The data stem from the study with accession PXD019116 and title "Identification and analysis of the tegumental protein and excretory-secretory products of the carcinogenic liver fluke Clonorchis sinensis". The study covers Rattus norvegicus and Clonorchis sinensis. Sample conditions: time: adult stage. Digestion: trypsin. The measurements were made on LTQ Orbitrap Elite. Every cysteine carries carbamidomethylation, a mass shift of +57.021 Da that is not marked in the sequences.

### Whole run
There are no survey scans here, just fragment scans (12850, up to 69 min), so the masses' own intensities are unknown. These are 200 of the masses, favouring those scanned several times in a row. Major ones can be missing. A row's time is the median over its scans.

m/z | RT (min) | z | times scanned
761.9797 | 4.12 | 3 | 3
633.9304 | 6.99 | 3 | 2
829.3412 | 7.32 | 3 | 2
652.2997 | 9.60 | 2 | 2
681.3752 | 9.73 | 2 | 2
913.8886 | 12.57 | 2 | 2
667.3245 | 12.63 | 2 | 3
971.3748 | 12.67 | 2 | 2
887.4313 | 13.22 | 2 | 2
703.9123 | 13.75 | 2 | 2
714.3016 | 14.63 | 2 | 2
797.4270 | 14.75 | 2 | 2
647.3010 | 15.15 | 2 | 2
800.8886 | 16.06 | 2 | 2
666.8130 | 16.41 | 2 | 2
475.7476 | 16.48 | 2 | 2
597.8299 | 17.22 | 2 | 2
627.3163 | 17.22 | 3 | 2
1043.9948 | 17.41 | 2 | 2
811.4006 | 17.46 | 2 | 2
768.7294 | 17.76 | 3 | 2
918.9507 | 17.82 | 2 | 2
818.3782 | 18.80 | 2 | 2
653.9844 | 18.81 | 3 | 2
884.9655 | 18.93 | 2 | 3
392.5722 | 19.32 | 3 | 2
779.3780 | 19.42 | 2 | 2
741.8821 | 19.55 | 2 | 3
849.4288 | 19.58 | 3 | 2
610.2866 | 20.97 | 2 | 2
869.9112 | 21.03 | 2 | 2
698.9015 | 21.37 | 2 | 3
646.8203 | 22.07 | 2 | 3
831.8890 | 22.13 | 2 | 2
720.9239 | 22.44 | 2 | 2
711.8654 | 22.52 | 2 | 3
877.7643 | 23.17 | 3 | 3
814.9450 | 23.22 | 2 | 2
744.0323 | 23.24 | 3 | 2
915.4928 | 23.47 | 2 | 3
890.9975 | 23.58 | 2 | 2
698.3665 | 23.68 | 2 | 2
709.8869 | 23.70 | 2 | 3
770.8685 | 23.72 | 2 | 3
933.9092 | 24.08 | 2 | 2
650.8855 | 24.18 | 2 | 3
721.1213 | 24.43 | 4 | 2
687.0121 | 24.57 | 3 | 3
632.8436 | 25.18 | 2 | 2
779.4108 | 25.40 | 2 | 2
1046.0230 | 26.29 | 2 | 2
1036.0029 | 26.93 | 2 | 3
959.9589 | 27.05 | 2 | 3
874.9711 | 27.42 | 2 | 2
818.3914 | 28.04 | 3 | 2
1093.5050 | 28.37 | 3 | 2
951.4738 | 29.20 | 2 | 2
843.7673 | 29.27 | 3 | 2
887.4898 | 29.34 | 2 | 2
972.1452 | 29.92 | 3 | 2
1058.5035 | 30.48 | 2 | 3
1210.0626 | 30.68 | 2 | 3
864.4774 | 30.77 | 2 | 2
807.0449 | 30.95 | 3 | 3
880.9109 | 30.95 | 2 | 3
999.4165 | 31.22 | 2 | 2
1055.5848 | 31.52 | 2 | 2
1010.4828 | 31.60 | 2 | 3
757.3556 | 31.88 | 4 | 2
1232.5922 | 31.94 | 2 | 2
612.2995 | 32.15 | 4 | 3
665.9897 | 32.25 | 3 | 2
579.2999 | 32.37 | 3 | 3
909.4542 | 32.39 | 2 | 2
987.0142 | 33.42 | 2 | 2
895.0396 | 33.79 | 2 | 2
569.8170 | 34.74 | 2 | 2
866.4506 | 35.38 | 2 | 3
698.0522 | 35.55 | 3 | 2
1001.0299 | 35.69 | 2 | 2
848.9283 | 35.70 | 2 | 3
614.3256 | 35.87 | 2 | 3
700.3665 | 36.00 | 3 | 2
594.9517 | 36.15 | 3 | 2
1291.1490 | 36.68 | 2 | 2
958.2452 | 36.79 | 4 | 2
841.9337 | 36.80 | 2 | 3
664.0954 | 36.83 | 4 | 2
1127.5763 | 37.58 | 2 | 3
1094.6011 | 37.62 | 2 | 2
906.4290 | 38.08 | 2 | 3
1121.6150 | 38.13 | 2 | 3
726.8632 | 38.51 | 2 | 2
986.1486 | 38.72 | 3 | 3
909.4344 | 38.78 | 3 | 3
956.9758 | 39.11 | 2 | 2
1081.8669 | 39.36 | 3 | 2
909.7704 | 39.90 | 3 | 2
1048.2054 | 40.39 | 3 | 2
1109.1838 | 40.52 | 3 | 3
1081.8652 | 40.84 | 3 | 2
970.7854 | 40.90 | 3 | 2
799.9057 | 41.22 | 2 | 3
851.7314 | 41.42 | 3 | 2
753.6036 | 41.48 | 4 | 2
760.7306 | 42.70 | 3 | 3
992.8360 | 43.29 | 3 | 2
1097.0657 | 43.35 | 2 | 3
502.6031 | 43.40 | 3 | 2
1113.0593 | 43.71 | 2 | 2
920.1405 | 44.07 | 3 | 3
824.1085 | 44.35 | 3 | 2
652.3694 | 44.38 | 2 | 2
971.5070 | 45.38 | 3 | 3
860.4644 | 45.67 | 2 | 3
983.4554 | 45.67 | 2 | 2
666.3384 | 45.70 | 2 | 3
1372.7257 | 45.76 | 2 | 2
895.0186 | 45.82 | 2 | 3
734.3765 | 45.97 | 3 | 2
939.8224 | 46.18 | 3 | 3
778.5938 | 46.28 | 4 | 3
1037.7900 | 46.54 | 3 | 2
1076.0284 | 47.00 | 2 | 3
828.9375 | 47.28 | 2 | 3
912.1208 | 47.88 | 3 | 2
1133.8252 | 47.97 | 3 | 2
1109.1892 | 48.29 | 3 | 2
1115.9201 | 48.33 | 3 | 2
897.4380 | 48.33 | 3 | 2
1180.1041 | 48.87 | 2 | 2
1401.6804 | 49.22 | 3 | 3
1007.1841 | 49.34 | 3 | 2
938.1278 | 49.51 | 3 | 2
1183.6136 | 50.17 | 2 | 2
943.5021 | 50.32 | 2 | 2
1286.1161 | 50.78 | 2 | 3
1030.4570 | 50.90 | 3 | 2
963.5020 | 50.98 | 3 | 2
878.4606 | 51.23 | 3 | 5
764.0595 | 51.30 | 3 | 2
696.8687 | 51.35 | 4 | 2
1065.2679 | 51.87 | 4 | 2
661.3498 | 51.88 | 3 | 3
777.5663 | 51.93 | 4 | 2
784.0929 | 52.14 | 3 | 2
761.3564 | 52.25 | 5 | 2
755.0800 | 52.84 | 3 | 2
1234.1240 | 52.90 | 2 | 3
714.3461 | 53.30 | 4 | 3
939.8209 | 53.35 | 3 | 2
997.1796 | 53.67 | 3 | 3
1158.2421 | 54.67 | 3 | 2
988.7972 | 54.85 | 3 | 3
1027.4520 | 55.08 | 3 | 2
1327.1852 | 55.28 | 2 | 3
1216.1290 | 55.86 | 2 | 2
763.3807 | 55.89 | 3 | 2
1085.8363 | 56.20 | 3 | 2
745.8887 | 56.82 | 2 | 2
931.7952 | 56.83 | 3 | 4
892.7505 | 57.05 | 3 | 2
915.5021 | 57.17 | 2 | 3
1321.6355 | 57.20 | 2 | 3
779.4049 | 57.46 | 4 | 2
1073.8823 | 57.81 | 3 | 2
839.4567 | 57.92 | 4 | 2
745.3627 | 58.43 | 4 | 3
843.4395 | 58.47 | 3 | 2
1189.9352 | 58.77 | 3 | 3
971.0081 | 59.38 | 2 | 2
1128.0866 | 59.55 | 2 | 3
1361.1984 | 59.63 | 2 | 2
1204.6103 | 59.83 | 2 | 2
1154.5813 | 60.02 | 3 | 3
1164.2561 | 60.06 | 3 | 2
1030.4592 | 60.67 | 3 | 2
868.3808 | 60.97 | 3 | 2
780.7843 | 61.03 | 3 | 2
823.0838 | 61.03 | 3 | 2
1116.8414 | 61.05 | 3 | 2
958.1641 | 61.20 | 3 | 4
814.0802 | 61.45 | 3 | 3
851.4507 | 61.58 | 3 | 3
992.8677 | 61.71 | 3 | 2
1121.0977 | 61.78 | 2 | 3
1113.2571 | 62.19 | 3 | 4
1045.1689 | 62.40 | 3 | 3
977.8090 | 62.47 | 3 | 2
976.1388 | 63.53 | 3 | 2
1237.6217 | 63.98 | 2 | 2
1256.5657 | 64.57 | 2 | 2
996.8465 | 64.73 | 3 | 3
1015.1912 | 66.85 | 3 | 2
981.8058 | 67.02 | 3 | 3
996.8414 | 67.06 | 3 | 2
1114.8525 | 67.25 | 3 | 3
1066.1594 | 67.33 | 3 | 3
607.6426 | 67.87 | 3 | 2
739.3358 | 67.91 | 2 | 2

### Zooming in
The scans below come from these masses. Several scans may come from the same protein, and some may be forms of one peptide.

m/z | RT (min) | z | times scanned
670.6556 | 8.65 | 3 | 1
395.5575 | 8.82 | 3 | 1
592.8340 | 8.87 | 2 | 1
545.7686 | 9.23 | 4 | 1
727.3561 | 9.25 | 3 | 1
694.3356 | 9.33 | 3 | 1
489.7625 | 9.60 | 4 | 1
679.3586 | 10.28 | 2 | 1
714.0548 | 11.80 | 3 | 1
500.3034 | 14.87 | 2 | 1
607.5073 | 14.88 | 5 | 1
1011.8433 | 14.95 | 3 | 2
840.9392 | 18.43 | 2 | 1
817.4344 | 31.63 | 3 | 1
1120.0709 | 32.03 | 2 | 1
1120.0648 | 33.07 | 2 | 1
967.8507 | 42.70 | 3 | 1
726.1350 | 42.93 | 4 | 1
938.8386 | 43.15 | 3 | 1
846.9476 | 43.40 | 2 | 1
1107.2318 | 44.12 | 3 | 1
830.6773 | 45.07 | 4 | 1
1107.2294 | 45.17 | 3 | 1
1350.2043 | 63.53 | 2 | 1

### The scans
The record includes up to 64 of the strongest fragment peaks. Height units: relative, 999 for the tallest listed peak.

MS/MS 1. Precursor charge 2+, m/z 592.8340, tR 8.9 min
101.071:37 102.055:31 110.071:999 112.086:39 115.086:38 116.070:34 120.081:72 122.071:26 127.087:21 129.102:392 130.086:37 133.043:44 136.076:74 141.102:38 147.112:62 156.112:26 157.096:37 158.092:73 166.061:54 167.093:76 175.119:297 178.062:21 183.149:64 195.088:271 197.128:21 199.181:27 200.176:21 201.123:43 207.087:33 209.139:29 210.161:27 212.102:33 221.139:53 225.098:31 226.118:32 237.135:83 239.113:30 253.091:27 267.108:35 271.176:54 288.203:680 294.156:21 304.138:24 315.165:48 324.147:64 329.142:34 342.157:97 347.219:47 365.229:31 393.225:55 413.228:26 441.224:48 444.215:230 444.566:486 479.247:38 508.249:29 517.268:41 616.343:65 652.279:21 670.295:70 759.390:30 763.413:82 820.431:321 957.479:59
Sequences that fit:
1. KVHGFVGGDIR, near certain
Peak assignments: [(110.071, "imm(H)"), (112.086, "imm(R-NH3)"), (120.081, "imm(F)"), (129.102, "internal-VG-CO"), (157.096, "internal-VG"), (158.092, "y1-NH3"), (167.093, "internal-HG-CO"), (175.119, "y1"), (195.088, "internal-HG"), (200.176, "a2"), (209.139, "internal-VH-CO"), (210.161, "b2-H2O"), (237.135, "internal-VH"), (271.176, "y2-NH3"), (288.203, "y2"), (294.156, "internal-VHG"), (342.157, "internal-HGF"), (347.219, "b3-H2O"), (365.229, "b3"), (441.224, "internal-VHGF"), (479.247, "y9++"), (517.268, "y5"), (616.343, "y6"), (763.413, "y7"), (820.431, "y8"), (957.479, "y9")]

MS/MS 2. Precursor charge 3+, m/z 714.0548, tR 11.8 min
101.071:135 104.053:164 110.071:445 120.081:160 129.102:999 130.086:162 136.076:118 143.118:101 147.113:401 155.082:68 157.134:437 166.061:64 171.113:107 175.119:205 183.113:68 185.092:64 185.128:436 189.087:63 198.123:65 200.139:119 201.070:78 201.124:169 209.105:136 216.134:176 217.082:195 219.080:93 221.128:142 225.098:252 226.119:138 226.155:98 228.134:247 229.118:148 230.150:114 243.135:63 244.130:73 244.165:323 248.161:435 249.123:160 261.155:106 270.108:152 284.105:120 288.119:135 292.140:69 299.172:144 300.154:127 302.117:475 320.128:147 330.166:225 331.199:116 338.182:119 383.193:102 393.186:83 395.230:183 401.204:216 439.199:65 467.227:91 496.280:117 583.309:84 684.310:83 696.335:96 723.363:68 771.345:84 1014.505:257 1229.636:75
Sequences that fit:
1. LATDLAVQVSKPGHTYQSPK, very likely
Peak assignments: [(101.071, "imm(Q)"), (110.071, "imm(H)"), (129.102, "y1-H2O"), (130.086, "y1-NH3"), (136.076, "imm(Y)"), (147.113, "y1"), (157.134, "a2"), (185.128, "b2"), (221.128, "y4-H2O++"), (226.155, "y2-H2O"), (244.165, "y2"), (270.108, "internal-ATD-H2O"), (288.119, "internal-ATD"), (292.140, "internal-PGH"), (299.172, "internal-AVQ"), (300.154, "internal-DLA"), (330.166, "internal-TDL"), (331.199, "y3"), (383.193, "b4-H2O"), (393.186, "internal-PGHT"), (401.204, "b4"), (496.280, "b5-H2O"), (684.310, "internal-PGHTYQ"), (723.363, "y6"), (1014.505, "y9"), (1229.636, "y11")]

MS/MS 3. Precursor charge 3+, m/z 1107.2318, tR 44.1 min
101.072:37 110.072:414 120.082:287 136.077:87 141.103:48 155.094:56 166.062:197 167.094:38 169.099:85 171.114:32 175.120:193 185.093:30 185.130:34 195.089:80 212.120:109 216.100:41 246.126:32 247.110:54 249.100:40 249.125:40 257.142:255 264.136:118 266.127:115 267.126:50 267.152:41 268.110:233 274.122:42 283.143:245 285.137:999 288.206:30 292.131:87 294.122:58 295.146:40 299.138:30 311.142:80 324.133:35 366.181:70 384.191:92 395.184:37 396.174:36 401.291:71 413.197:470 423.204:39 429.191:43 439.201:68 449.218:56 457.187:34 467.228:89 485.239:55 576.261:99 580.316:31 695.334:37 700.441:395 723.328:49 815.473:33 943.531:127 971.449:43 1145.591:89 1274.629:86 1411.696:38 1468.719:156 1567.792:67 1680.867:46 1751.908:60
Sequences that fit:
1. FHQYFFTPANTTIALVGHESDQDGLELLR, near certain
Peak assignments: [(101.072, "imm(Q)"), (110.072, "imm(H)"), (120.082, "imm(F)"), (136.077, "imm(Y)"), (141.103, "internal-PA-CO"), (167.094, "internal-GH-CO"), (169.099, "internal-PA"), (171.114, "internal-GL"), (175.120, "y1"), (185.130, "internal-IA"), (195.089, "internal-GH"), (216.100, "internal-NT"), (249.125, "internal-FT"), (257.142, "a2"), (264.136, "internal-QY-CO"), (266.127, "internal-HQ"), (267.126, "b2-H2O"), (267.152, "internal-FF-CO"), (283.143, "internal-PAN"), (285.137, "b2"), (288.206, "y2"), (292.131, "internal-QY"), (295.146, "internal-FF"), (311.142, "internal-YF"), (324.133, "internal-GHE"), (384.191, "internal-TPAN"), (395.184, "b3-H2O"), (396.174, "b3-NH3"), (401.291, "y3"), (413.197, "b3"), (423.204, "internal-VGHE"), (429.191, "internal-HQY"), (439.201, "internal-QYF"), (485.239, "internal-PANTT"), (576.261, "b4"), (695.334, "a5"), (700.441, "y6"), (723.328, "b5"), (815.473, "y7"), (943.531, "y8"), (971.449, "b7"), (1145.591, "y10"), (1274.629, "y11"), (1411.696, "y12"), (1468.719, "y13"), (1567.792, "y14"), (1680.867, "y15"), (1751.908, "y16")]

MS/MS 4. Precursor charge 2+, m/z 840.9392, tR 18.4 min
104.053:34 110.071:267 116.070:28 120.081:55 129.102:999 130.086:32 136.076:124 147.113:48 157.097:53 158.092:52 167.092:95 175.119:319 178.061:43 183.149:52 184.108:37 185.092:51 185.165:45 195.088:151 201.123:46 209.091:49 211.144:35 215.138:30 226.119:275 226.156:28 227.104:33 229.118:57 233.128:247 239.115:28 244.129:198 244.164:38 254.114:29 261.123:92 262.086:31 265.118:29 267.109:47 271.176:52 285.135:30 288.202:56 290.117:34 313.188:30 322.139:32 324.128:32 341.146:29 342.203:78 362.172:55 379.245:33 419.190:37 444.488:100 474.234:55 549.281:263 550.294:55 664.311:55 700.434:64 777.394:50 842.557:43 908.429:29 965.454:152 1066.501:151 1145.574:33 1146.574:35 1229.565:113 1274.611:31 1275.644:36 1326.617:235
Against scan 3, this peptide measures about 1638.81 Da lighter. Recurring here: that scan's y1, y2, y6, y10 and y11.
Sequences that fit:
1. LVGHESDQDGLELLR, likely
Peak assignments: [(110.071, "imm(H)"), (158.092, "y1-NH3"), (175.119, "y1"), (185.165, "a2"), (271.176, "y2-NH3"), (288.202, "y2"), (700.434, "y6"), (1145.574, "y10"), (1146.574, "y10 iso1"), (1274.611, "y11")]

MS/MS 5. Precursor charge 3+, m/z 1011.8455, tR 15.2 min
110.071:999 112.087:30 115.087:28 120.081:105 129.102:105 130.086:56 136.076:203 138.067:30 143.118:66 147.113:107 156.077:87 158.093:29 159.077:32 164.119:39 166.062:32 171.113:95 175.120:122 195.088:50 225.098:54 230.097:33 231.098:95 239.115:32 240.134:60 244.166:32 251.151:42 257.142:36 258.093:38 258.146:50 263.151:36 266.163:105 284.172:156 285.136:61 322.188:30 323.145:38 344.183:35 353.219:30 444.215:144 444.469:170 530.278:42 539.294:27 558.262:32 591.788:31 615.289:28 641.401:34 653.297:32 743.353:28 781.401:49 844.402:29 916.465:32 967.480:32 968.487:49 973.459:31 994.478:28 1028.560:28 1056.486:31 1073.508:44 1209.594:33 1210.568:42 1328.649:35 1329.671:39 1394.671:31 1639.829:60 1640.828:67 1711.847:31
Sequences that fit:
1. VAYSHGQTQTHLAPGNIDDRVEAAAFHK, very likely
Peak assignments: [(110.071, "imm(H)"), (112.087, "imm(R-NH3)"), (120.081, "imm(F)"), (129.102, "y1-H2O"), (130.086, "y1-NH3"), (136.076, "imm(Y)"), (143.118, "a2"), (147.113, "y1"), (171.113, "b2"), (195.088, "internal-HG"), (225.098, "internal-SH"), (239.115, "internal-TH"), (251.151, "internal-HL"), (257.142, "internal-FH-CO"), (266.163, "y2-H2O"), (284.172, "y2"), (285.136, "internal-FH"), (322.188, "internal-HLA"), (323.145, "internal-HGQ"), (558.262, "b5"), (615.289, "b6"), (743.353, "b7"), (844.402, "b8"), (994.478, "b19-H2O++"), (1028.560, "y9"), (1056.486, "b10-NH3"), (1073.508, "b10"), (1210.568, "b11"), (1394.671, "b13"), (1639.829, "y15"), (1640.828, "y15 iso1")]

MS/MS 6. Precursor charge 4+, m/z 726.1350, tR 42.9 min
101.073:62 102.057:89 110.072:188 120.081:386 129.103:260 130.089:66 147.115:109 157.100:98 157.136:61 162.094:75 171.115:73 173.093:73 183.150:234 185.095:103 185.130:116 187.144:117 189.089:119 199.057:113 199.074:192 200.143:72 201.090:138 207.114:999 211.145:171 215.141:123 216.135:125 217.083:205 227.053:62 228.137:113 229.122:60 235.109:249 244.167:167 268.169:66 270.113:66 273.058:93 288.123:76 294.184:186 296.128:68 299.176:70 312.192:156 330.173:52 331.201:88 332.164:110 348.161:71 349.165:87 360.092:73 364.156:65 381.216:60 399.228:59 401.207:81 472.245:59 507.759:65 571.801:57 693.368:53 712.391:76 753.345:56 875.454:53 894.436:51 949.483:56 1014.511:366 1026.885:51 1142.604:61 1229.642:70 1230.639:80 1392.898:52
Relative to scan 2, this peptide measures about 761.37 Da heavier. The peaks in common include scan 2's y1, y2, y3, y9 and y11.
Sequences that fit:
1. SFESPLTLATDLAVQVSKPGHTYQSPK, very likely
Peak assignments: [(101.073, "imm(Q)"), (102.057, "imm(E)"), (110.072, "imm(H)"), (120.081, "imm(F)"), (129.103, "y1-H2O"), (130.089, "y1-NH3"), (147.115, "y1"), (157.100, "y3-H2O++"), (207.114, "a2"), (235.109, "b2"), (244.167, "y2"), (270.113, "internal-ATD-H2O"), (288.123, "internal-ATD"), (294.184, "internal-PLT-H2O"), (299.176, "internal-AVQ"), (312.192, "internal-PLT"), (331.201, "y3"), (364.156, "b3"), (399.228, "internal-SPLT"), (401.207, "internal-LATD"), (507.759, "y9++"), (571.801, "y10++"), (875.454, "b8"), (1014.511, "y9"), (1142.604, "y10"), (1229.642, "y11"), (1230.639, "y11 iso1")]

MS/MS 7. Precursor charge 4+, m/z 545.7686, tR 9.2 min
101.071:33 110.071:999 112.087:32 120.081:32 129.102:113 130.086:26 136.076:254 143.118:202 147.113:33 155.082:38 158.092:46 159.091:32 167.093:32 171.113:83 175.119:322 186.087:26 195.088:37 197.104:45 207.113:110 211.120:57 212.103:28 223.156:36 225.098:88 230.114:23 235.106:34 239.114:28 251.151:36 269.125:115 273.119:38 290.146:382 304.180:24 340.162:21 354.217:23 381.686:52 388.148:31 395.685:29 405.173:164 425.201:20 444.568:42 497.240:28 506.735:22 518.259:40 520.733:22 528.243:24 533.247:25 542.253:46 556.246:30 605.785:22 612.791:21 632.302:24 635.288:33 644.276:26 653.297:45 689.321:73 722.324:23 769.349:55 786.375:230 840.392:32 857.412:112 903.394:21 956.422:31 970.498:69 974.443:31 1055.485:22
Sequences that fit:
1. VAYSHGQTQTHLAPGNIDDR, near certain
Peak assignments: [(101.071, "imm(Q)"), (110.071, "imm(H)"), (112.087, "imm(R-NH3)"), (136.076, "imm(Y)"), (143.118, "a2"), (155.082, "internal-PG"), (158.092, "y1-NH3"), (167.093, "internal-HG-CO"), (171.113, "b2"), (175.119, "y1"), (186.087, "internal-GQ"), (195.088, "internal-HG"), (197.104, "internal-SH-CO"), (207.113, "internal-AY-CO"), (211.120, "internal-TH-CO"), (212.103, "internal-QT-H2O"), (223.156, "internal-HL-CO"), (225.098, "internal-SH"), (230.114, "internal-QT"), (235.106, "internal-AY"), (239.114, "internal-TH"), (251.151, "internal-HL"), (269.125, "internal-PGN"), (273.119, "y2-NH3"), (290.146, "y2"), (340.162, "internal-APGN"), (388.148, "y3-NH3"), (405.173, "y3"), (497.240, "internal-PGNID"), (518.259, "y4"), (605.785, "b11++"), (632.302, "y5"), (689.321, "y6"), (769.349, "y7-NH3"), (786.375, "y7"), (840.392, "y8-NH3"), (857.412, "y8"), (970.498, "y9"), (1055.485, "b10-H2O")]

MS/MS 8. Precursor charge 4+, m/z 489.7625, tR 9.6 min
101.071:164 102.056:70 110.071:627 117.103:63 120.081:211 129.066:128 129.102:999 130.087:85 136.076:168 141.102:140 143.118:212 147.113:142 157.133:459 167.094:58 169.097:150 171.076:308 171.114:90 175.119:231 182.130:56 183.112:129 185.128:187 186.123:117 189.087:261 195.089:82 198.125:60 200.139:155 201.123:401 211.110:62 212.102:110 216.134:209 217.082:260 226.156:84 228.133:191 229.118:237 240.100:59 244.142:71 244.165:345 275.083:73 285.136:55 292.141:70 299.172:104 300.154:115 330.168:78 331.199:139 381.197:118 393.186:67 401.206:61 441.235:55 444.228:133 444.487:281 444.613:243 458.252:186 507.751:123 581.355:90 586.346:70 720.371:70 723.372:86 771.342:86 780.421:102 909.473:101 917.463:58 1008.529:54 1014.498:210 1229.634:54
Compared with scan 2, this peptide measures about 184.12 Da lighter. The peaks in common include scan 2's y1, y2, y3, y6, y9 and y11. Moved by the same mass: that scan's b4 to 217.082 (b2 here).
Sequences that fit:
1. TDLAVQVSKPGHTYQSPK, near certain
Peak assignments: [(101.071, "imm(Q)"), (110.071, "imm(H)"), (129.102, "y1-H2O"), (130.087, "y1-NH3"), (136.076, "imm(Y)"), (147.113, "y1"), (189.087, "a2"), (217.082, "b2"), (226.156, "y2-H2O"), (244.165, "y2"), (292.141, "internal-PGH"), (299.172, "internal-AVQ"), (330.168, "b3"), (331.199, "y3"), (401.206, "b4"), (507.751, "y9++"), (720.371, "y13-NH3++"), (723.372, "y6"), (917.463, "y8"), (1014.498, "y9"), (1229.634, "y11")]

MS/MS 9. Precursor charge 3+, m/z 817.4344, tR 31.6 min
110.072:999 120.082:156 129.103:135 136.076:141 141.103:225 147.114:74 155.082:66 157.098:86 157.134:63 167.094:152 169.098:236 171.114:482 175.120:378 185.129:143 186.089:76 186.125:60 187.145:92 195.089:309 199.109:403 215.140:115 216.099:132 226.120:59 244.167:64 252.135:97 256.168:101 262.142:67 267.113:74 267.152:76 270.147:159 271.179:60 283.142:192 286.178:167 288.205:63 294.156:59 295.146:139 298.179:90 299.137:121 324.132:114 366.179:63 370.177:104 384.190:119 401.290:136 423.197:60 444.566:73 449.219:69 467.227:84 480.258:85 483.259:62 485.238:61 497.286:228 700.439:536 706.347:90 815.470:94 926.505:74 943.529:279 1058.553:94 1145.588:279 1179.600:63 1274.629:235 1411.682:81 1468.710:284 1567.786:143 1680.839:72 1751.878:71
Compared with scan 3, the neutral mass is about 869.39 Da lighter. Shared peaks include that scan's y6, y7, y8, y10, y11, y12, y13 and y14.
Sequences that fit:
1. TPANTTIALVGHESDQDGLELLR, near certain
Peak assignments: [(110.072, "imm(H)"), (129.103, "internal-VG-CO"), (141.103, "internal-PA-CO"), (157.098, "internal-VG"), (157.134, "internal-IA-CO"), (167.094, "internal-GH-CO"), (169.098, "internal-PA"), (171.114, "a2"), (175.120, "y1"), (185.129, "internal-IA"), (186.089, "internal-AN"), (187.145, "internal-TI-CO"), (195.089, "internal-GH"), (199.109, "b2"), (215.140, "internal-TI"), (216.099, "internal-NT"), (252.135, "b3-H2O"), (267.113, "internal-HE"), (270.147, "b3"), (271.179, "y2-NH3"), (283.142, "internal-PAN"), (286.178, "internal-TIA"), (288.205, "y2"), (294.156, "internal-VGH"), (324.132, "internal-GHE"), (366.179, "b4-H2O"), (384.190, "b4"), (401.290, "y3"), (467.227, "b5-H2O"), (485.238, "b5"), (700.439, "y6"), (706.347, "y12++"), (815.470, "y7"), (926.505, "y8-NH3"), (943.529, "y8"), (1058.553, "y9"), (1145.588, "y10"), (1274.629, "y11"), (1411.682, "y12"), (1468.710, "y13"), (1567.786, "y14")]

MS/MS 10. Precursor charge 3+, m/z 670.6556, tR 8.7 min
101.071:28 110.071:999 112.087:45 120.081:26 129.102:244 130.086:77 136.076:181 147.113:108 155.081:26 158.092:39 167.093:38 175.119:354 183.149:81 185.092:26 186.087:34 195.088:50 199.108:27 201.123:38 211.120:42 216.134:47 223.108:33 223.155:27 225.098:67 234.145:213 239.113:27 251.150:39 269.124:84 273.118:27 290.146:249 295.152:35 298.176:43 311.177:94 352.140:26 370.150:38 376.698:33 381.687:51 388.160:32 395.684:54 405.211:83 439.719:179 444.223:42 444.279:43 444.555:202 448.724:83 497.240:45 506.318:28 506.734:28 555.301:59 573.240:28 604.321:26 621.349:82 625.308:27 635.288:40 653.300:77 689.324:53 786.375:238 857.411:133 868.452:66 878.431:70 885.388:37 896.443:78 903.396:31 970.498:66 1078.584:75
Relative to scan 7, the neutral mass is about 170.10 Da lighter. Recurring here: scan 7's y1, y2, y6, y7, y8 and y9.
Sequences that fit:
1. YSHGQTQTHLAPGNIDDR, near certain
Peak assignments: [(101.071, "imm(Q)"), (110.071, "imm(H)"), (112.087, "imm(R-NH3)"), (136.076, "imm(Y)"), (155.081, "internal-PG"), (158.092, "y1-NH3"), (167.093, "internal-HG-CO"), (175.119, "y1"), (186.087, "internal-GQ"), (195.088, "internal-HG"), (211.120, "internal-TH-CO"), (223.108, "a2"), (223.155, "internal-HL-CO"), (225.098, "internal-SH"), (239.113, "internal-TH"), (251.150, "internal-HL"), (269.124, "internal-PGN"), (273.118, "y2-NH3"), (290.146, "y2"), (370.150, "b3-H2O"), (388.160, "b3"), (573.240, "b5"), (689.324, "y6"), (786.375, "y7"), (857.411, "y8"), (885.388, "b8-H2O"), (903.396, "b8"), (970.498, "y9")]

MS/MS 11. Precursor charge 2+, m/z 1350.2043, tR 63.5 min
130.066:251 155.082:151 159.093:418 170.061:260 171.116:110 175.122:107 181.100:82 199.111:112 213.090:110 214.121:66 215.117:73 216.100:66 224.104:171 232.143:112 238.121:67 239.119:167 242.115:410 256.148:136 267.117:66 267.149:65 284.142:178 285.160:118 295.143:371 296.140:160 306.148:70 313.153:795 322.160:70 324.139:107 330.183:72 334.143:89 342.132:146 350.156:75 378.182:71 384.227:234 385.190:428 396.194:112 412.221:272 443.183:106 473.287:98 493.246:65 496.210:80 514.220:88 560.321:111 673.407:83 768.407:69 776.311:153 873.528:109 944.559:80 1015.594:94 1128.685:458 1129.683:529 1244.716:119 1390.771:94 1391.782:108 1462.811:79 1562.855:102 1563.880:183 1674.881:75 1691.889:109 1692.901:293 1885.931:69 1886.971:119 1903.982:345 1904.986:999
Sequences that fit:
1. WPTPGSAVPDETAFDLAASLLSGAIGR, near certain
Peak assignments: [(159.093, "imm(W)"), (175.122, "y1"), (215.117, "y2-NH3"), (216.100, "internal-GSA"), (224.104, "internal-PGS-H2O"), (232.143, "y2"), (242.115, "internal-PGS"), (256.148, "a2"), (284.142, "b2"), (313.153, "internal-PGSA"), (334.143, "internal-AFD"), (342.132, "internal-PDE"), (385.190, "b3"), (412.221, "internal-PGSAV"), (443.183, "internal-PDET"), (473.287, "y5"), (514.220, "internal-PDETA"), (560.321, "y6"), (673.407, "y7"), (873.528, "y9"), (944.559, "y10"), (1015.594, "y11"), (1128.685, "y12"), (1129.683, "y12 iso1"), (1390.771, "y14"), (1391.782, "y14 iso1"), (1562.855, "y16"), (1674.881, "y17-NH3"), (1691.889, "y17"), (1886.971, "y19-NH3"), (1903.982, "y19")]

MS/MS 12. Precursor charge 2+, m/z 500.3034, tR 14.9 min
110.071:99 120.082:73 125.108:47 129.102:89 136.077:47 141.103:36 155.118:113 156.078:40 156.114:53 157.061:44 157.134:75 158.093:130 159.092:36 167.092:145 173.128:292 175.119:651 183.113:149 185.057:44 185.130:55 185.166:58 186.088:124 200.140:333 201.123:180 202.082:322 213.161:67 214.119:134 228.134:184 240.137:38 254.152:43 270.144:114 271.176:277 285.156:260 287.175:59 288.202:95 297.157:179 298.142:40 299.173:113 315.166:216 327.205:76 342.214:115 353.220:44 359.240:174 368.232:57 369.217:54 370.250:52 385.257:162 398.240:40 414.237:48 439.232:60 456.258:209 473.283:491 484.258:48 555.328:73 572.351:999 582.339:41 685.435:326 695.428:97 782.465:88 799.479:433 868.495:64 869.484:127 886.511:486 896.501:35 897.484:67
Sequences that fit:
1. LSNIVNAIR, near certain
Peak assignments: [(157.134, "internal-AI-CO"), (158.093, "y1-NH3"), (173.128, "a2"), (175.119, "y1"), (183.113, "b2-H2O"), (185.130, "internal-AI"), (185.166, "internal-IV-CO"), (186.088, "internal-NA"), (200.140, "internal-NI-CO"), (201.123, "b2"), (202.082, "internal-SN"), (213.161, "internal-IV"), (214.119, "internal-VN"), (228.134, "internal-NI"), (271.176, "y2-NH3"), (285.156, "internal-VNA"), (288.202, "y2"), (297.157, "b3-H2O"), (298.142, "b3-NH3"), (299.173, "internal-NAI"), (315.166, "b3"), (327.205, "internal-NIV"), (342.214, "y3-NH3"), (359.240, "y3"), (398.240, "internal-IVNA"), (414.237, "internal-SNIV"), (456.258, "y4-NH3"), (473.283, "y4"), (555.328, "y5-NH3"), (572.351, "y5"), (685.435, "y6"), (799.479, "y7"), (868.495, "y8-H2O"), (869.484, "y8-NH3"), (886.511, "y8")]

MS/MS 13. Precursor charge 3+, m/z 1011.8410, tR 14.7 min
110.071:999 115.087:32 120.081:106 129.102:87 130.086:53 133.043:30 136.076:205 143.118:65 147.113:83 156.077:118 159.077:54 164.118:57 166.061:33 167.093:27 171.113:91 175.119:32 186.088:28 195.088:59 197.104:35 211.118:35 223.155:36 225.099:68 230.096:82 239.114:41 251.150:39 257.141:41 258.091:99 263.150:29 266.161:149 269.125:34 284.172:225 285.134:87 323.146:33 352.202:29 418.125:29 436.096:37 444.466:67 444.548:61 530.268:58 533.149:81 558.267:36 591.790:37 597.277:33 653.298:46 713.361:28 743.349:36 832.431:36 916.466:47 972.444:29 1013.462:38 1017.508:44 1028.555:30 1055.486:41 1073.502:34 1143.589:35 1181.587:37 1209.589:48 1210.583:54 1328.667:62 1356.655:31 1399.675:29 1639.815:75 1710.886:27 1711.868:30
Same precursor as scan 5 and at about the same time. Shared peaks include scan 5's b2, b5, b7, b10, y1, y2, y9 and y15.
Sequences that fit:
1. VAYSHGQTQTHLAPGNIDDRVEAAAFHK, very likely
Peak assignments: [(110.071, "imm(H)"), (120.081, "imm(F)"), (129.102, "y1-H2O"), (130.086, "y1-NH3"), (136.076, "imm(Y)"), (143.118, "a2"), (147.113, "y1"), (167.093, "internal-HG-CO"), (171.113, "b2"), (186.088, "internal-GQ"), (195.088, "internal-HG"), (197.104, "internal-SH-CO"), (211.118, "internal-TH-CO"), (223.155, "internal-HL-CO"), (225.099, "internal-SH"), (239.114, "internal-TH"), (251.150, "internal-HL"), (257.141, "internal-FH-CO"), (266.161, "y2-H2O"), (269.125, "internal-PGN"), (284.172, "y2"), (285.134, "internal-FH"), (323.146, "internal-HGQ"), (558.267, "b5"), (597.277, "b6-H2O"), (743.349, "b7"), (972.444, "b9"), (1028.555, "y9"), (1055.486, "b10-H2O"), (1073.502, "b10"), (1143.589, "y10"), (1639.815, "y15")]

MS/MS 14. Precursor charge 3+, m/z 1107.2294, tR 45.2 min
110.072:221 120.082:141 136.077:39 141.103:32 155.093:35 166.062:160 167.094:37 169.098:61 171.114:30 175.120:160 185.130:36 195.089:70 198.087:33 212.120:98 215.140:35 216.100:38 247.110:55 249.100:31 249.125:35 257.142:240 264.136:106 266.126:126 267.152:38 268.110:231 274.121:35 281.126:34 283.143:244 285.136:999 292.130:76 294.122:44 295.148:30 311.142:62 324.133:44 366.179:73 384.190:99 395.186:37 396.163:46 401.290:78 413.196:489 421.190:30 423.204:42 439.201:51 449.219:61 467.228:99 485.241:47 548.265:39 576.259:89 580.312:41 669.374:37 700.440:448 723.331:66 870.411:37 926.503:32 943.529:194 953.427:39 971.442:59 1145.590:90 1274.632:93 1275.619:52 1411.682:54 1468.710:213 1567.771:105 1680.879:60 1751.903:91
Same precursor as scan 3. The peaks in common include scan 3's y8, y10, y11, y12, y13, y14, y15 and y16.
Sequences that fit:
1. FHQYFFTPANTTIALVGHESDQDGLELLR, near certain
Peak assignments: [(110.072, "imm(H)"), (120.082, "imm(F)"), (136.077, "imm(Y)"), (141.103, "internal-PA-CO"), (167.094, "internal-GH-CO"), (169.098, "internal-PA"), (171.114, "internal-GL"), (175.120, "y1"), (185.130, "internal-IA"), (195.089, "internal-GH"), (198.087, "internal-NT-H2O"), (215.140, "internal-TI"), (216.100, "internal-NT"), (249.125, "internal-FT"), (257.142, "a2"), (264.136, "internal-QY-CO"), (266.126, "internal-HQ"), (267.152, "internal-FF-CO"), (283.143, "internal-PAN"), (285.136, "b2"), (292.130, "internal-QY"), (295.148, "internal-FF"), (311.142, "internal-YF"), (324.133, "internal-GHE"), (384.190, "internal-TPAN"), (395.186, "b3-H2O"), (401.290, "y3"), (413.196, "b3"), (423.204, "internal-VGHE"), (439.201, "internal-QYF"), (485.241, "internal-PANTT"), (548.265, "a4"), (576.259, "b4"), (700.440, "y6"), (723.331, "b5"), (926.503, "y8-NH3"), (943.529, "y8"), (953.427, "b7-H2O"), (971.442, "b7"), (1145.590, "y10"), (1274.632, "y11"), (1411.682, "y12"), (1468.710, "y13"), (1567.771, "y14"), (1680.879, "y15"), (1751.903, "y16")]

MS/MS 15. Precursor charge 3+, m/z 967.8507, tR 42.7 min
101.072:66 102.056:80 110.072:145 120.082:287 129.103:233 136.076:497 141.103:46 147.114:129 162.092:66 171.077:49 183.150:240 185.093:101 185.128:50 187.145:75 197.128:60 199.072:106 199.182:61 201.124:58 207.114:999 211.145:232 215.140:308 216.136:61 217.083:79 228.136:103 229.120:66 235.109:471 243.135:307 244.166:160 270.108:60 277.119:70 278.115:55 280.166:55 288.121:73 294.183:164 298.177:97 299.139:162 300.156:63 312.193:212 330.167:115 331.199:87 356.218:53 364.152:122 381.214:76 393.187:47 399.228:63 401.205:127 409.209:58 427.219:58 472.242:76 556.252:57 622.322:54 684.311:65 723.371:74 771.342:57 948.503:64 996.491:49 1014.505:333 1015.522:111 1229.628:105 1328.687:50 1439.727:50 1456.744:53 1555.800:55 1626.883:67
Same neutral mass as scan 6, at another charge and at about the same time. Shared peaks include scan 6's b2, b3, y1, y2, y3, y9 and y11.
Sequences that fit:
1. SFESPLTLATDLAVQVSKPGHTYQSPK, near certain
Peak assignments: [(101.072, "imm(Q)"), (102.056, "imm(E)"), (110.072, "imm(H)"), (120.082, "imm(F)"), (129.103, "y1-H2O"), (136.076, "imm(Y)"), (147.114, "y1"), (183.150, "internal-PL-CO"), (185.093, "internal-SP"), (185.128, "internal-LA"), (187.145, "internal-LT-CO"), (197.128, "internal-LT-H2O"), (199.072, "internal-ES-H2O"), (201.124, "internal-DL-CO"), (207.114, "a2"), (211.145, "internal-PL"), (215.140, "internal-LT"), (216.136, "internal-SK"), (217.083, "internal-ES"), (228.136, "internal-VQ"), (229.120, "internal-DL"), (235.109, "b2"), (244.166, "y2"), (270.108, "internal-ATD-H2O"), (277.119, "internal-FE"), (280.166, "internal-SPL-H2O"), (288.121, "internal-ATD"), (294.183, "internal-PLT-H2O"), (298.177, "internal-SPL"), (300.156, "internal-DLA"), (312.193, "internal-PLT"), (330.167, "internal-TDL"), (331.199, "y3"), (364.152, "b3"), (393.187, "internal-PGHT"), (399.228, "internal-SPLT"), (401.205, "internal-LATD"), (427.219, "internal-ESPL"), (556.252, "internal-PGHTY"), (622.322, "y5"), (684.311, "internal-PGHTYQ"), (723.371, "y6"), (996.491, "y9-H2O"), (1014.505, "y9"), (1229.628, "y11"), (1328.687, "y12"), (1439.727, "y13-NH3"), (1456.744, "y13"), (1555.800, "y14"), (1626.883, "y15")]

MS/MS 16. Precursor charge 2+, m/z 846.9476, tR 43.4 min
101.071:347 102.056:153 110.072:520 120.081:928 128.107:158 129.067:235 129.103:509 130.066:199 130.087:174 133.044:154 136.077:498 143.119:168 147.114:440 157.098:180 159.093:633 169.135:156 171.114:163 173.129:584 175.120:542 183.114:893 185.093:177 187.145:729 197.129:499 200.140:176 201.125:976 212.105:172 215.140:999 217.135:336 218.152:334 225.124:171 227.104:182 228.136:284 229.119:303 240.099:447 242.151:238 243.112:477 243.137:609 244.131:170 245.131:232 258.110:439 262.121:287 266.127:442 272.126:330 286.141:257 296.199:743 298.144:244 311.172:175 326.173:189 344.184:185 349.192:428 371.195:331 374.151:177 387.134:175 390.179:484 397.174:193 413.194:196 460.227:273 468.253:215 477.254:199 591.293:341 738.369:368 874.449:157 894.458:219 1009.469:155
Sequences that fit:
1. VTLEQLN[+0.9840]GVFNQMAK, very likely
Peak assignments: [(101.071, "imm(Q)"), (102.056, "imm(E)"), (120.081, "imm(F)"), (129.103, "y1-H2O"), (130.087, "y1-NH3"), (147.114, "y1"), (173.129, "a2"), (183.114, "b2-H2O"), (200.140, "y2-H2O"), (201.125, "b2"), (218.152, "y2"), (272.126, "internal-N[+0.9840]GV"), (286.141, "internal-LN[+0.9840]G"), (296.199, "b3-H2O"), (326.173, "internal-TLE-H2O"), (344.184, "internal-TLE"), (349.192, "y3"), (371.195, "internal-LEQ"), (374.151, "internal-NQM"), (390.179, "internal-FNQ"), (460.227, "y4-NH3"), (477.254, "y4"), (591.293, "y5"), (738.369, "y6"), (894.458, "y8"), (1009.469, "y9")]

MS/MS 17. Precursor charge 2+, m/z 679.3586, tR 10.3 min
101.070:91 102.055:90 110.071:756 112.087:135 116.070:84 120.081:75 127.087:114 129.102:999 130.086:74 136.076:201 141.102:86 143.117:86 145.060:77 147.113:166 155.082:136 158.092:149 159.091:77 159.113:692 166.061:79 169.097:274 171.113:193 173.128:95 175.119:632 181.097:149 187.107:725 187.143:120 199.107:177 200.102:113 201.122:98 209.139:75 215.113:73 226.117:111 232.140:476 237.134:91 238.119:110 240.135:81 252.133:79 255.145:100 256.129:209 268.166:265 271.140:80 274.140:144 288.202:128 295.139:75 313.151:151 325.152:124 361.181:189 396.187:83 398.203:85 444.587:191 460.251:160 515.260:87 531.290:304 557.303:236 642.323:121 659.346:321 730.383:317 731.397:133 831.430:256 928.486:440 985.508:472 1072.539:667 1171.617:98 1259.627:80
Sequences that fit:
1. VSVSGPTAQAVEGR, near certain
Peak assignments: [(101.070, "imm(Q)"), (102.055, "imm(E)"), (112.087, "imm(R-NH3)"), (127.087, "internal-GP-CO"), (143.117, "internal-AV-CO"), (145.060, "internal-SG"), (155.082, "internal-GP"), (158.092, "y1-NH3"), (159.113, "a2"), (169.097, "b2-H2O"), (171.113, "internal-AV"), (175.119, "y1"), (181.097, "internal-PT-H2O"), (187.107, "b2"), (199.107, "internal-PT"), (200.102, "internal-AQ"), (215.113, "y2-NH3"), (232.140, "y2"), (238.119, "internal-GPT-H2O"), (256.129, "internal-GPT"), (268.166, "b3-H2O"), (271.140, "internal-AQA"), (274.140, "internal-SVS"), (361.181, "y3"), (398.203, "internal-PTAQ"), (460.251, "y4"), (531.290, "y5"), (642.323, "y6-NH3"), (659.346, "y6"), (730.383, "y7"), (831.430, "y8"), (928.486, "y9"), (985.508, "y10"), (1072.539, "y11")]

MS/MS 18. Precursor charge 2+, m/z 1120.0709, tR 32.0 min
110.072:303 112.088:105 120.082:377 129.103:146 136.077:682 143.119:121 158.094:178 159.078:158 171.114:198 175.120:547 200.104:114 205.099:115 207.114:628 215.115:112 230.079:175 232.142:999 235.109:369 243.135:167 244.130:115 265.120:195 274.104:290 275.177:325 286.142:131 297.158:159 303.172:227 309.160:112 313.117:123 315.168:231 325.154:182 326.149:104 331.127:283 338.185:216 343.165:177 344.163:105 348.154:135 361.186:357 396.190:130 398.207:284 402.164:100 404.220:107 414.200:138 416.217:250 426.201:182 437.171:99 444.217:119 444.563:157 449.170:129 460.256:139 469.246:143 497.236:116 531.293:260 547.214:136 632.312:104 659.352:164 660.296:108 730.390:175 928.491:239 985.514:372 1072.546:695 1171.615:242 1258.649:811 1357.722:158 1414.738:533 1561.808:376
Relative to scan 17, this peptide measures about 881.42 Da heavier. The peaks in common include scan 17's y3, y4, y5, y6, y7, y9, y10 and y11.
Sequences that fit:
1. AYTGDGLFGVSVSGPTAQAVEGR, near certain
Peak assignments: [(112.088, "imm(R-NH3)"), (120.082, "imm(F)"), (136.077, "imm(Y)"), (143.119, "internal-GL-CO"), (158.094, "y1-NH3"), (159.078, "internal-TG"), (171.114, "internal-GL"), (175.120, "y1"), (200.104, "internal-AQ"), (205.099, "internal-FG"), (207.114, "a2"), (215.115, "y2-NH3"), (230.079, "internal-GDG"), (232.142, "y2"), (235.109, "b2"), (244.130, "internal-GVS"), (265.120, "internal-YT"), (274.104, "internal-TGD"), (286.142, "internal-DGL"), (331.127, "internal-TGDG"), (343.165, "internal-GDGL"), (344.163, "y3-NH3"), (361.186, "y3"), (398.207, "internal-PTAQ"), (437.171, "internal-YTGD"), (460.256, "y4"), (469.246, "internal-PTAQA"), (531.293, "y5"), (547.214, "b6-H2O"), (659.352, "y6"), (730.390, "y7"), (928.491, "y9"), (985.514, "y10"), (1072.546, "y11"), (1171.615, "y12"), (1258.649, "y13"), (1357.722, "y14"), (1414.738, "y15"), (1561.808, "y16")]

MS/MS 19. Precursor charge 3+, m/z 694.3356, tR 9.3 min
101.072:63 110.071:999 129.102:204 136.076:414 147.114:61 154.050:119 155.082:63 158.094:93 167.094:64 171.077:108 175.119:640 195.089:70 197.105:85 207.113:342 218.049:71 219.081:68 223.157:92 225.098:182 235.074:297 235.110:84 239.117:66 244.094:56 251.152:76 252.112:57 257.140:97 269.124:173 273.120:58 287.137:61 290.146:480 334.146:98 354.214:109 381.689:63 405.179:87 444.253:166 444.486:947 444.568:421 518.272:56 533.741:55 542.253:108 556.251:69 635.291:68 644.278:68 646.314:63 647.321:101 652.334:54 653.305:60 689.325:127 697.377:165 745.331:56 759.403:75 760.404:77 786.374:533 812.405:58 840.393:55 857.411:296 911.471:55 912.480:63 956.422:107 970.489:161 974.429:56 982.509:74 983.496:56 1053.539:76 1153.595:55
Relative to scan 10, the neutral mass is about 71.04 Da heavier. Shared peaks include scan 10's y1, y2, y6, y7, y8 and y9. Moved by the same mass: scan 10's b5 to 644.278 (b6 here), b8 to 974.429 (b9 here).
Sequences that fit:
1. AYSHGQTQTHLAPGNIDDR, near certain
Peak assignments: [(101.072, "imm(Q)"), (110.071, "imm(H)"), (136.076, "imm(Y)"), (155.082, "internal-PG"), (158.094, "y1-NH3"), (167.094, "internal-HG-CO"), (175.119, "y1"), (195.089, "internal-HG"), (197.105, "internal-SH-CO"), (207.113, "a2"), (223.157, "internal-HL-CO"), (225.098, "internal-SH"), (235.110, "b2"), (251.152, "internal-HL"), (269.124, "internal-PGN"), (273.120, "y2-NH3"), (287.137, "internal-GQT"), (290.146, "y2"), (405.179, "y3"), (556.251, "b10++"), (644.278, "b6"), (689.325, "y6"), (745.331, "b7"), (786.374, "y7"), (840.393, "y8-NH3"), (857.411, "y8"), (956.422, "b9-H2O"), (970.489, "y9"), (974.429, "b9")]

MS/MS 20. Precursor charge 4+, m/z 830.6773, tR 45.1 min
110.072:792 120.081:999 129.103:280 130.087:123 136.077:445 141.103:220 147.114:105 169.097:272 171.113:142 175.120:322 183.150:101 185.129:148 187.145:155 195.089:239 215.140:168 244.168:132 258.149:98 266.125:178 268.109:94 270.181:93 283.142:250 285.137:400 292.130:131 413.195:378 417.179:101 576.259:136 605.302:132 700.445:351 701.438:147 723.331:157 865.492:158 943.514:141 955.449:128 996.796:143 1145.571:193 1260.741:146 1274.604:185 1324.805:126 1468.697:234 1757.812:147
The same neutral mass as scan 3, at another charge. The peaks in common include that scan's b4, b5, y1, y6, y8, y10, y11 and y13.
Sequences that fit:
1. FHQYFFTPANTTIALVGHESDQDGLELLR, very likely
Peak assignments: [(110.072, "imm(H)"), (120.081, "imm(F)"), (136.077, "imm(Y)"), (141.103, "internal-PA-CO"), (169.097, "internal-PA"), (171.113, "internal-GL"), (175.120, "y1"), (185.129, "internal-IA"), (187.145, "internal-TI-CO"), (195.089, "internal-GH"), (215.140, "internal-TI"), (266.125, "internal-HQ"), (270.181, "internal-LVG"), (283.142, "internal-PAN"), (285.137, "b2"), (292.130, "internal-QY"), (413.195, "b3"), (576.259, "b4"), (700.445, "y6"), (723.331, "b5"), (943.514, "y8"), (1145.571, "y10"), (1274.604, "y11"), (1468.697, "y13")]

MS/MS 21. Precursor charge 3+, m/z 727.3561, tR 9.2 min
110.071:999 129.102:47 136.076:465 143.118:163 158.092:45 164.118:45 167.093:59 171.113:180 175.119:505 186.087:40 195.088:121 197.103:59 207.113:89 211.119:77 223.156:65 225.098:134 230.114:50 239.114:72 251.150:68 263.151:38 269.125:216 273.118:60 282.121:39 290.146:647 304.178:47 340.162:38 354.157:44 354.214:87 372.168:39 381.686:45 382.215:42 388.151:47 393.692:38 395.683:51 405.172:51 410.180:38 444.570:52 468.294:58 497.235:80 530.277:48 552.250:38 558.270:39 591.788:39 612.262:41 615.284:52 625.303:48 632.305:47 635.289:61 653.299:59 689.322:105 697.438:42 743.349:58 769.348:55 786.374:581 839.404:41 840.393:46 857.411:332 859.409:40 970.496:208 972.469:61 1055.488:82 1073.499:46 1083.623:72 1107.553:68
Same neutral mass as scan 7, in a different charge state and at about the same time. The peaks in common include scan 7's y1, y2, y3, y5, y6, y7, y8 and y9.
Sequences that fit:
1. VAYSHGQTQTHLAPGNIDDR, near certain
Peak assignments: [(110.071, "imm(H)"), (136.076, "imm(Y)"), (143.118, "a2"), (158.092, "y1-NH3"), (167.093, "internal-HG-CO"), (171.113, "b2"), (175.119, "y1"), (186.087, "internal-GQ"), (195.088, "internal-HG"), (197.103, "internal-SH-CO"), (211.119, "internal-TH-CO"), (223.156, "internal-HL-CO"), (225.098, "internal-SH"), (230.114, "internal-QT"), (239.114, "internal-TH"), (251.150, "internal-HL"), (269.125, "internal-PGN"), (273.118, "y2-NH3"), (282.121, "internal-SHG"), (290.146, "y2"), (340.162, "internal-APGN"), (388.151, "y3-NH3"), (393.692, "y7++"), (405.172, "y3"), (410.180, "internal-SHGQ"), (497.235, "internal-PGNID"), (558.270, "b5"), (612.262, "internal-PGNIDD"), (615.284, "b6"), (632.305, "y5"), (689.322, "y6"), (743.349, "b7"), (769.348, "y7-NH3"), (786.374, "y7"), (839.404, "y8-H2O"), (840.393, "y8-NH3"), (857.411, "y8"), (970.496, "y9"), (1055.488, "b10-H2O"), (1073.499, "b10"), (1107.553, "y10")]

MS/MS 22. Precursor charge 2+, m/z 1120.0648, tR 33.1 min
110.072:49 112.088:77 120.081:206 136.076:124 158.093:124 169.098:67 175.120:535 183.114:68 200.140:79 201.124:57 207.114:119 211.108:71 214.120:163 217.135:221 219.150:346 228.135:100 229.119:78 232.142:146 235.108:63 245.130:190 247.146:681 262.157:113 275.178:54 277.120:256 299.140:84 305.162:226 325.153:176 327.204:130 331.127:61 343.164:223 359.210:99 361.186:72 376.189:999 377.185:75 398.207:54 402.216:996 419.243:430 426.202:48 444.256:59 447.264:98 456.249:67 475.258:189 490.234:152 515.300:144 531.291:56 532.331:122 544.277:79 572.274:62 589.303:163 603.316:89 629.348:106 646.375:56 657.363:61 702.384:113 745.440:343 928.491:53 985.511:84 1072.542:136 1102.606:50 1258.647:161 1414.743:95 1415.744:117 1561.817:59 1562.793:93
Same precursor as scan 18. The peaks in common include scan 18's y3, y5, y9, y10, y11, y13, y15 and y16.
Sequences that fit:
1. AYTGDGLFGVSVSGPTAQAVEGR, near certain
Peak assignments: [(112.088, "imm(R-NH3)"), (120.081, "imm(F)"), (136.076, "imm(Y)"), (158.093, "y1-NH3"), (175.120, "y1"), (207.114, "a2"), (232.142, "y2"), (235.108, "b2"), (361.186, "y3"), (531.291, "y5"), (928.491, "y9"), (985.511, "y10"), (1072.542, "y11"), (1258.647, "y13"), (1414.743, "y15"), (1415.744, "y15 iso1"), (1561.817, "y16")]

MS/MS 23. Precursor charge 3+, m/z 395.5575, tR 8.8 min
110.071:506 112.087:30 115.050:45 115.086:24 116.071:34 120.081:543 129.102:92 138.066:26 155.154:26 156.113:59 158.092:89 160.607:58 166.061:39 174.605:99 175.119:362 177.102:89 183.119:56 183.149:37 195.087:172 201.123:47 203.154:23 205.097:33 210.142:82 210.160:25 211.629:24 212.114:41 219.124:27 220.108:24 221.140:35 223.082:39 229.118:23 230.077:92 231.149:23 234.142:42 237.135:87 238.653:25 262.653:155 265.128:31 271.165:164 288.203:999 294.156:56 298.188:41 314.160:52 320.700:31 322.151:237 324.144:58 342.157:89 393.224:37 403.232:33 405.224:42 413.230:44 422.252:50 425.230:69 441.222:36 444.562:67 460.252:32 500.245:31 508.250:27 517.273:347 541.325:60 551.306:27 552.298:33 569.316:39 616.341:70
Same neutral mass as scan 1, at another charge and at about the same time. Recurring here: scan 1's y1, y2, y5 and y6.
Sequences that fit:
1. KVHGFVGGDIR, near certain
Peak assignments: [(110.071, "imm(H)"), (112.087, "imm(R-NH3)"), (115.050, "internal-GG"), (120.081, "imm(F)"), (158.092, "y1-NH3"), (174.605, "b3-NH3++"), (175.119, "y1"), (177.102, "internal-GF-CO"), (183.119, "b3++"), (195.087, "internal-HG"), (201.123, "internal-DI-CO"), (205.097, "internal-GF"), (210.160, "b2-H2O"), (211.629, "b4++"), (229.118, "internal-DI"), (230.077, "internal-GGD"), (237.135, "internal-VH"), (288.203, "y2"), (294.156, "internal-VHG"), (342.157, "internal-HGF"), (403.232, "y3"), (405.224, "b4-NH3"), (422.252, "b4"), (441.222, "internal-VHGF"), (460.252, "y4"), (500.245, "y5-NH3"), (517.273, "y5"), (541.325, "a5"), (551.306, "b5-H2O"), (552.298, "b5-NH3"), (569.316, "b5"), (616.341, "y6")]

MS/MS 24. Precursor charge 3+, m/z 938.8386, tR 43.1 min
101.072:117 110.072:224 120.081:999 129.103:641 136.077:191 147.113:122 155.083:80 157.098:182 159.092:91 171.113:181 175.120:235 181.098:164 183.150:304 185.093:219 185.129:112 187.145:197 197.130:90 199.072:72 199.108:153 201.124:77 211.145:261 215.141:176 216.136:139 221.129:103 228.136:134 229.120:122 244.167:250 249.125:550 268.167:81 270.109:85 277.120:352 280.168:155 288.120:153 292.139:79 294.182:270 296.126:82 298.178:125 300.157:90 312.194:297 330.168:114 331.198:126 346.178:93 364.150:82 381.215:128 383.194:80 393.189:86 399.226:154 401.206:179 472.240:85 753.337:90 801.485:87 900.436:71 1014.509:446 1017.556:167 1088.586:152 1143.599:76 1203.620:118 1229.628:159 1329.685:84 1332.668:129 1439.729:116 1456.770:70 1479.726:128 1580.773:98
Compared with scan 6, this peptide measures about 87.02 Da lighter. The peaks in common include scan 6's y1, y2, y3, y9 and y11.
Sequences that fit:
1. FESPLTLATDLAVQVSKPGHTYQSPK, very likely
Peak assignments: [(101.072, "imm(Q)"), (110.072, "imm(H)"), (120.081, "imm(F)"), (129.103, "y1-H2O"), (136.077, "imm(Y)"), (147.113, "y1"), (157.098, "y3-H2O++"), (221.129, "y4-H2O++"), (244.167, "y2"), (249.125, "a2"), (270.109, "internal-ATD-H2O"), (277.120, "b2"), (280.168, "internal-SPL-H2O"), (288.120, "internal-ATD"), (294.182, "internal-PLT-H2O"), (298.178, "internal-SPL"), (300.157, "internal-DLA"), (312.194, "internal-PLT"), (330.168, "internal-TDL"), (331.198, "y3"), (364.150, "b3"), (393.189, "internal-PGHT"), (399.226, "internal-SPLT"), (401.206, "internal-LATD"), (900.436, "y8-NH3"), (1014.509, "y9"), (1088.586, "b21-NH3++"), (1229.628, "y11"), (1439.729, "y13-NH3"), (1456.770, "y13")]

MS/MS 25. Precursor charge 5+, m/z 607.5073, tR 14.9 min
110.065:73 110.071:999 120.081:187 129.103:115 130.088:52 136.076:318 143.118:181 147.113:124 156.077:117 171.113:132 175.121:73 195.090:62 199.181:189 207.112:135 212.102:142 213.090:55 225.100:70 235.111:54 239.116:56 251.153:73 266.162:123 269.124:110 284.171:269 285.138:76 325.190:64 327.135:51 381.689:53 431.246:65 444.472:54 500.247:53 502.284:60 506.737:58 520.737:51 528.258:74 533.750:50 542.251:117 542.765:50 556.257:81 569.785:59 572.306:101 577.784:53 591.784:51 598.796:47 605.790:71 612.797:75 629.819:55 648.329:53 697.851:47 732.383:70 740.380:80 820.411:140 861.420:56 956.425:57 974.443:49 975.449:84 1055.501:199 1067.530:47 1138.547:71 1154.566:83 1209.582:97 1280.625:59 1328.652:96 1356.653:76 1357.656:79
The same neutral mass as scan 13, in a different charge state and at about the same time. The peaks in common include scan 13's b2, y1 and y2.
Sequences that fit:
1. VAYSHGQTQTHLAPGNIDDRVEAAAFHK, very likely
Peak assignments: [(110.071, "imm(H)"), (120.081, "imm(F)"), (129.103, "y1-H2O"), (130.088, "y1-NH3"), (136.076, "imm(Y)"), (143.118, "a2"), (147.113, "y1"), (171.113, "b2"), (195.090, "internal-HG"), (225.100, "internal-SH"), (235.111, "internal-AY"), (239.116, "internal-TH"), (251.153, "internal-HL"), (266.162, "y2-H2O"), (284.171, "y2"), (285.138, "internal-FH"), (431.246, "y3"), (502.284, "y4"), (528.258, "b10-H2O++"), (572.306, "y10++"), (605.790, "b11++"), (629.819, "y11++"), (697.851, "b13++"), (820.411, "y15++"), (1055.501, "b10-H2O")]

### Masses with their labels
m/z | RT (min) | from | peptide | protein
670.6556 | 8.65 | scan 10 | YSHGQTQTHLAPGNIDDR | Cytochrome b-c1 complex subunit 2 mitochondrial (G7Y880)
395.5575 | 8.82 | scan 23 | KVHGFVGGDIR | Cytochrome b-c1 complex subunit 2 mitochondrial (G7Y880)
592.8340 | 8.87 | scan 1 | KVHGFVGGDIR | Cytochrome b-c1 complex subunit 2 mitochondrial (G7Y880)
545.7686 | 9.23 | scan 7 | VAYSHGQTQTHLAPGNIDDR | Cytochrome b-c1 complex subunit 2 mitochondrial (G7Y880)
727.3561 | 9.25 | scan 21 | VAYSHGQTQTHLAPGNIDDR | Cytochrome b-c1 complex subunit 2 mitochondrial (G7Y880)
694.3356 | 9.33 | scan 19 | AYSHGQTQTHLAPGNIDDR | Cytochrome b-c1 complex subunit 2 mitochondrial (G7Y880)
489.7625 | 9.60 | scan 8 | TDLAVQVSKPGHTYQSPK | Cytochrome b-c1 complex subunit 2 mitochondrial (G7Y880)
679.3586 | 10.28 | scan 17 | VSVSGPTAQAVEGR | Cytochrome b-c1 complex subunit 2 mitochondrial (G7Y880)
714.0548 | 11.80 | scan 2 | LATDLAVQVSKPGHTYQSPK | Cytochrome b-c1 complex subunit 2 mitochondrial (G7Y880)
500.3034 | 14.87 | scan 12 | LSNIVNAIR | Cytochrome b-c1 complex subunit 2 mitochondrial (G7Y880)
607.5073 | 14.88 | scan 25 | VAYSHGQTQTHLAPGNIDDRVEAAAFHK | Cytochrome b-c1 complex subunit 2 mitochondrial (G7Y880)
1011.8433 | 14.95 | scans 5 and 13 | VAYSHGQTQTHLAPGNIDDRVEAAAFHK | Cytochrome b-c1 complex subunit 2 mitochondrial (G7Y880)
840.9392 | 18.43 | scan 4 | LVGHESDQDGLELLR (uncertain) | Cytochrome b-c1 complex subunit 2 mitochondrial (G7Y880), if the peptide is right
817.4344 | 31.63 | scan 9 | TPANTTIALVGHESDQDGLELLR | Cytochrome b-c1 complex subunit 2 mitochondrial (G7Y880)
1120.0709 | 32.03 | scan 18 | AYTGDGLFGVSVSGPTAQAVEGR | Cytochrome b-c1 complex subunit 2 mitochondrial (G7Y880)
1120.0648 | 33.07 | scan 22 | AYTGDGLFGVSVSGPTAQAVEGR | Cytochrome b-c1 complex subunit 2 mitochondrial (G7Y880)
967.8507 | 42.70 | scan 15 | SFESPLTLATDLAVQVSKPGHTYQSPK | Cytochrome b-c1 complex subunit 2 mitochondrial (G7Y880)
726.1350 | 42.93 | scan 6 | SFESPLTLATDLAVQVSKPGHTYQSPK | Cytochrome b-c1 complex subunit 2 mitochondrial (G7Y880)
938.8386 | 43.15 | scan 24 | FESPLTLATDLAVQVSKPGHTYQSPK | Cytochrome b-c1 complex subunit 2 mitochondrial (G7Y880)
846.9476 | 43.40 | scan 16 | VTLEQLN[+0.9840]GVFNQMAK | Cytochrome b-c1 complex subunit 2 mitochondrial (G7Y880)
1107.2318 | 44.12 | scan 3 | FHQYFFTPANTTIALVGHESDQDGLELLR | Cytochrome b-c1 complex subunit 2 mitochondrial (G7Y880)
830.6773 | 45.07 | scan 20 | FHQYFFTPANTTIALVGHESDQDGLELLR | Cytochrome b-c1 complex subunit 2 mitochondrial (G7Y880)
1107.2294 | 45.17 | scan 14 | FHQYFFTPANTTIALVGHESDQDGLELLR | Cytochrome b-c1 complex subunit 2 mitochondrial (G7Y880)
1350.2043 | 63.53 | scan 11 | WPTPGSAVPDETAFDLAASLLSGAIGR | Cytochrome b-c1 complex subunit 2 mitochondrial (G7Y880)

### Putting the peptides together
- Scans 1, 2, 3, 5, 6, 7, 8, 9, 10, 11, 12, 13, 14, 15, 16, 17, 18, 19, 20, 21, 22, 23, 24 and 25: 16 peptides of Cytochrome b-c1 complex subunit 2 mitochondrial (CLF_102609, G7Y880). These scans cover residues 243-271, 291-301, 316-402, 425-451 and 460-474 of its 498 residues. Scan 4 may belong here too.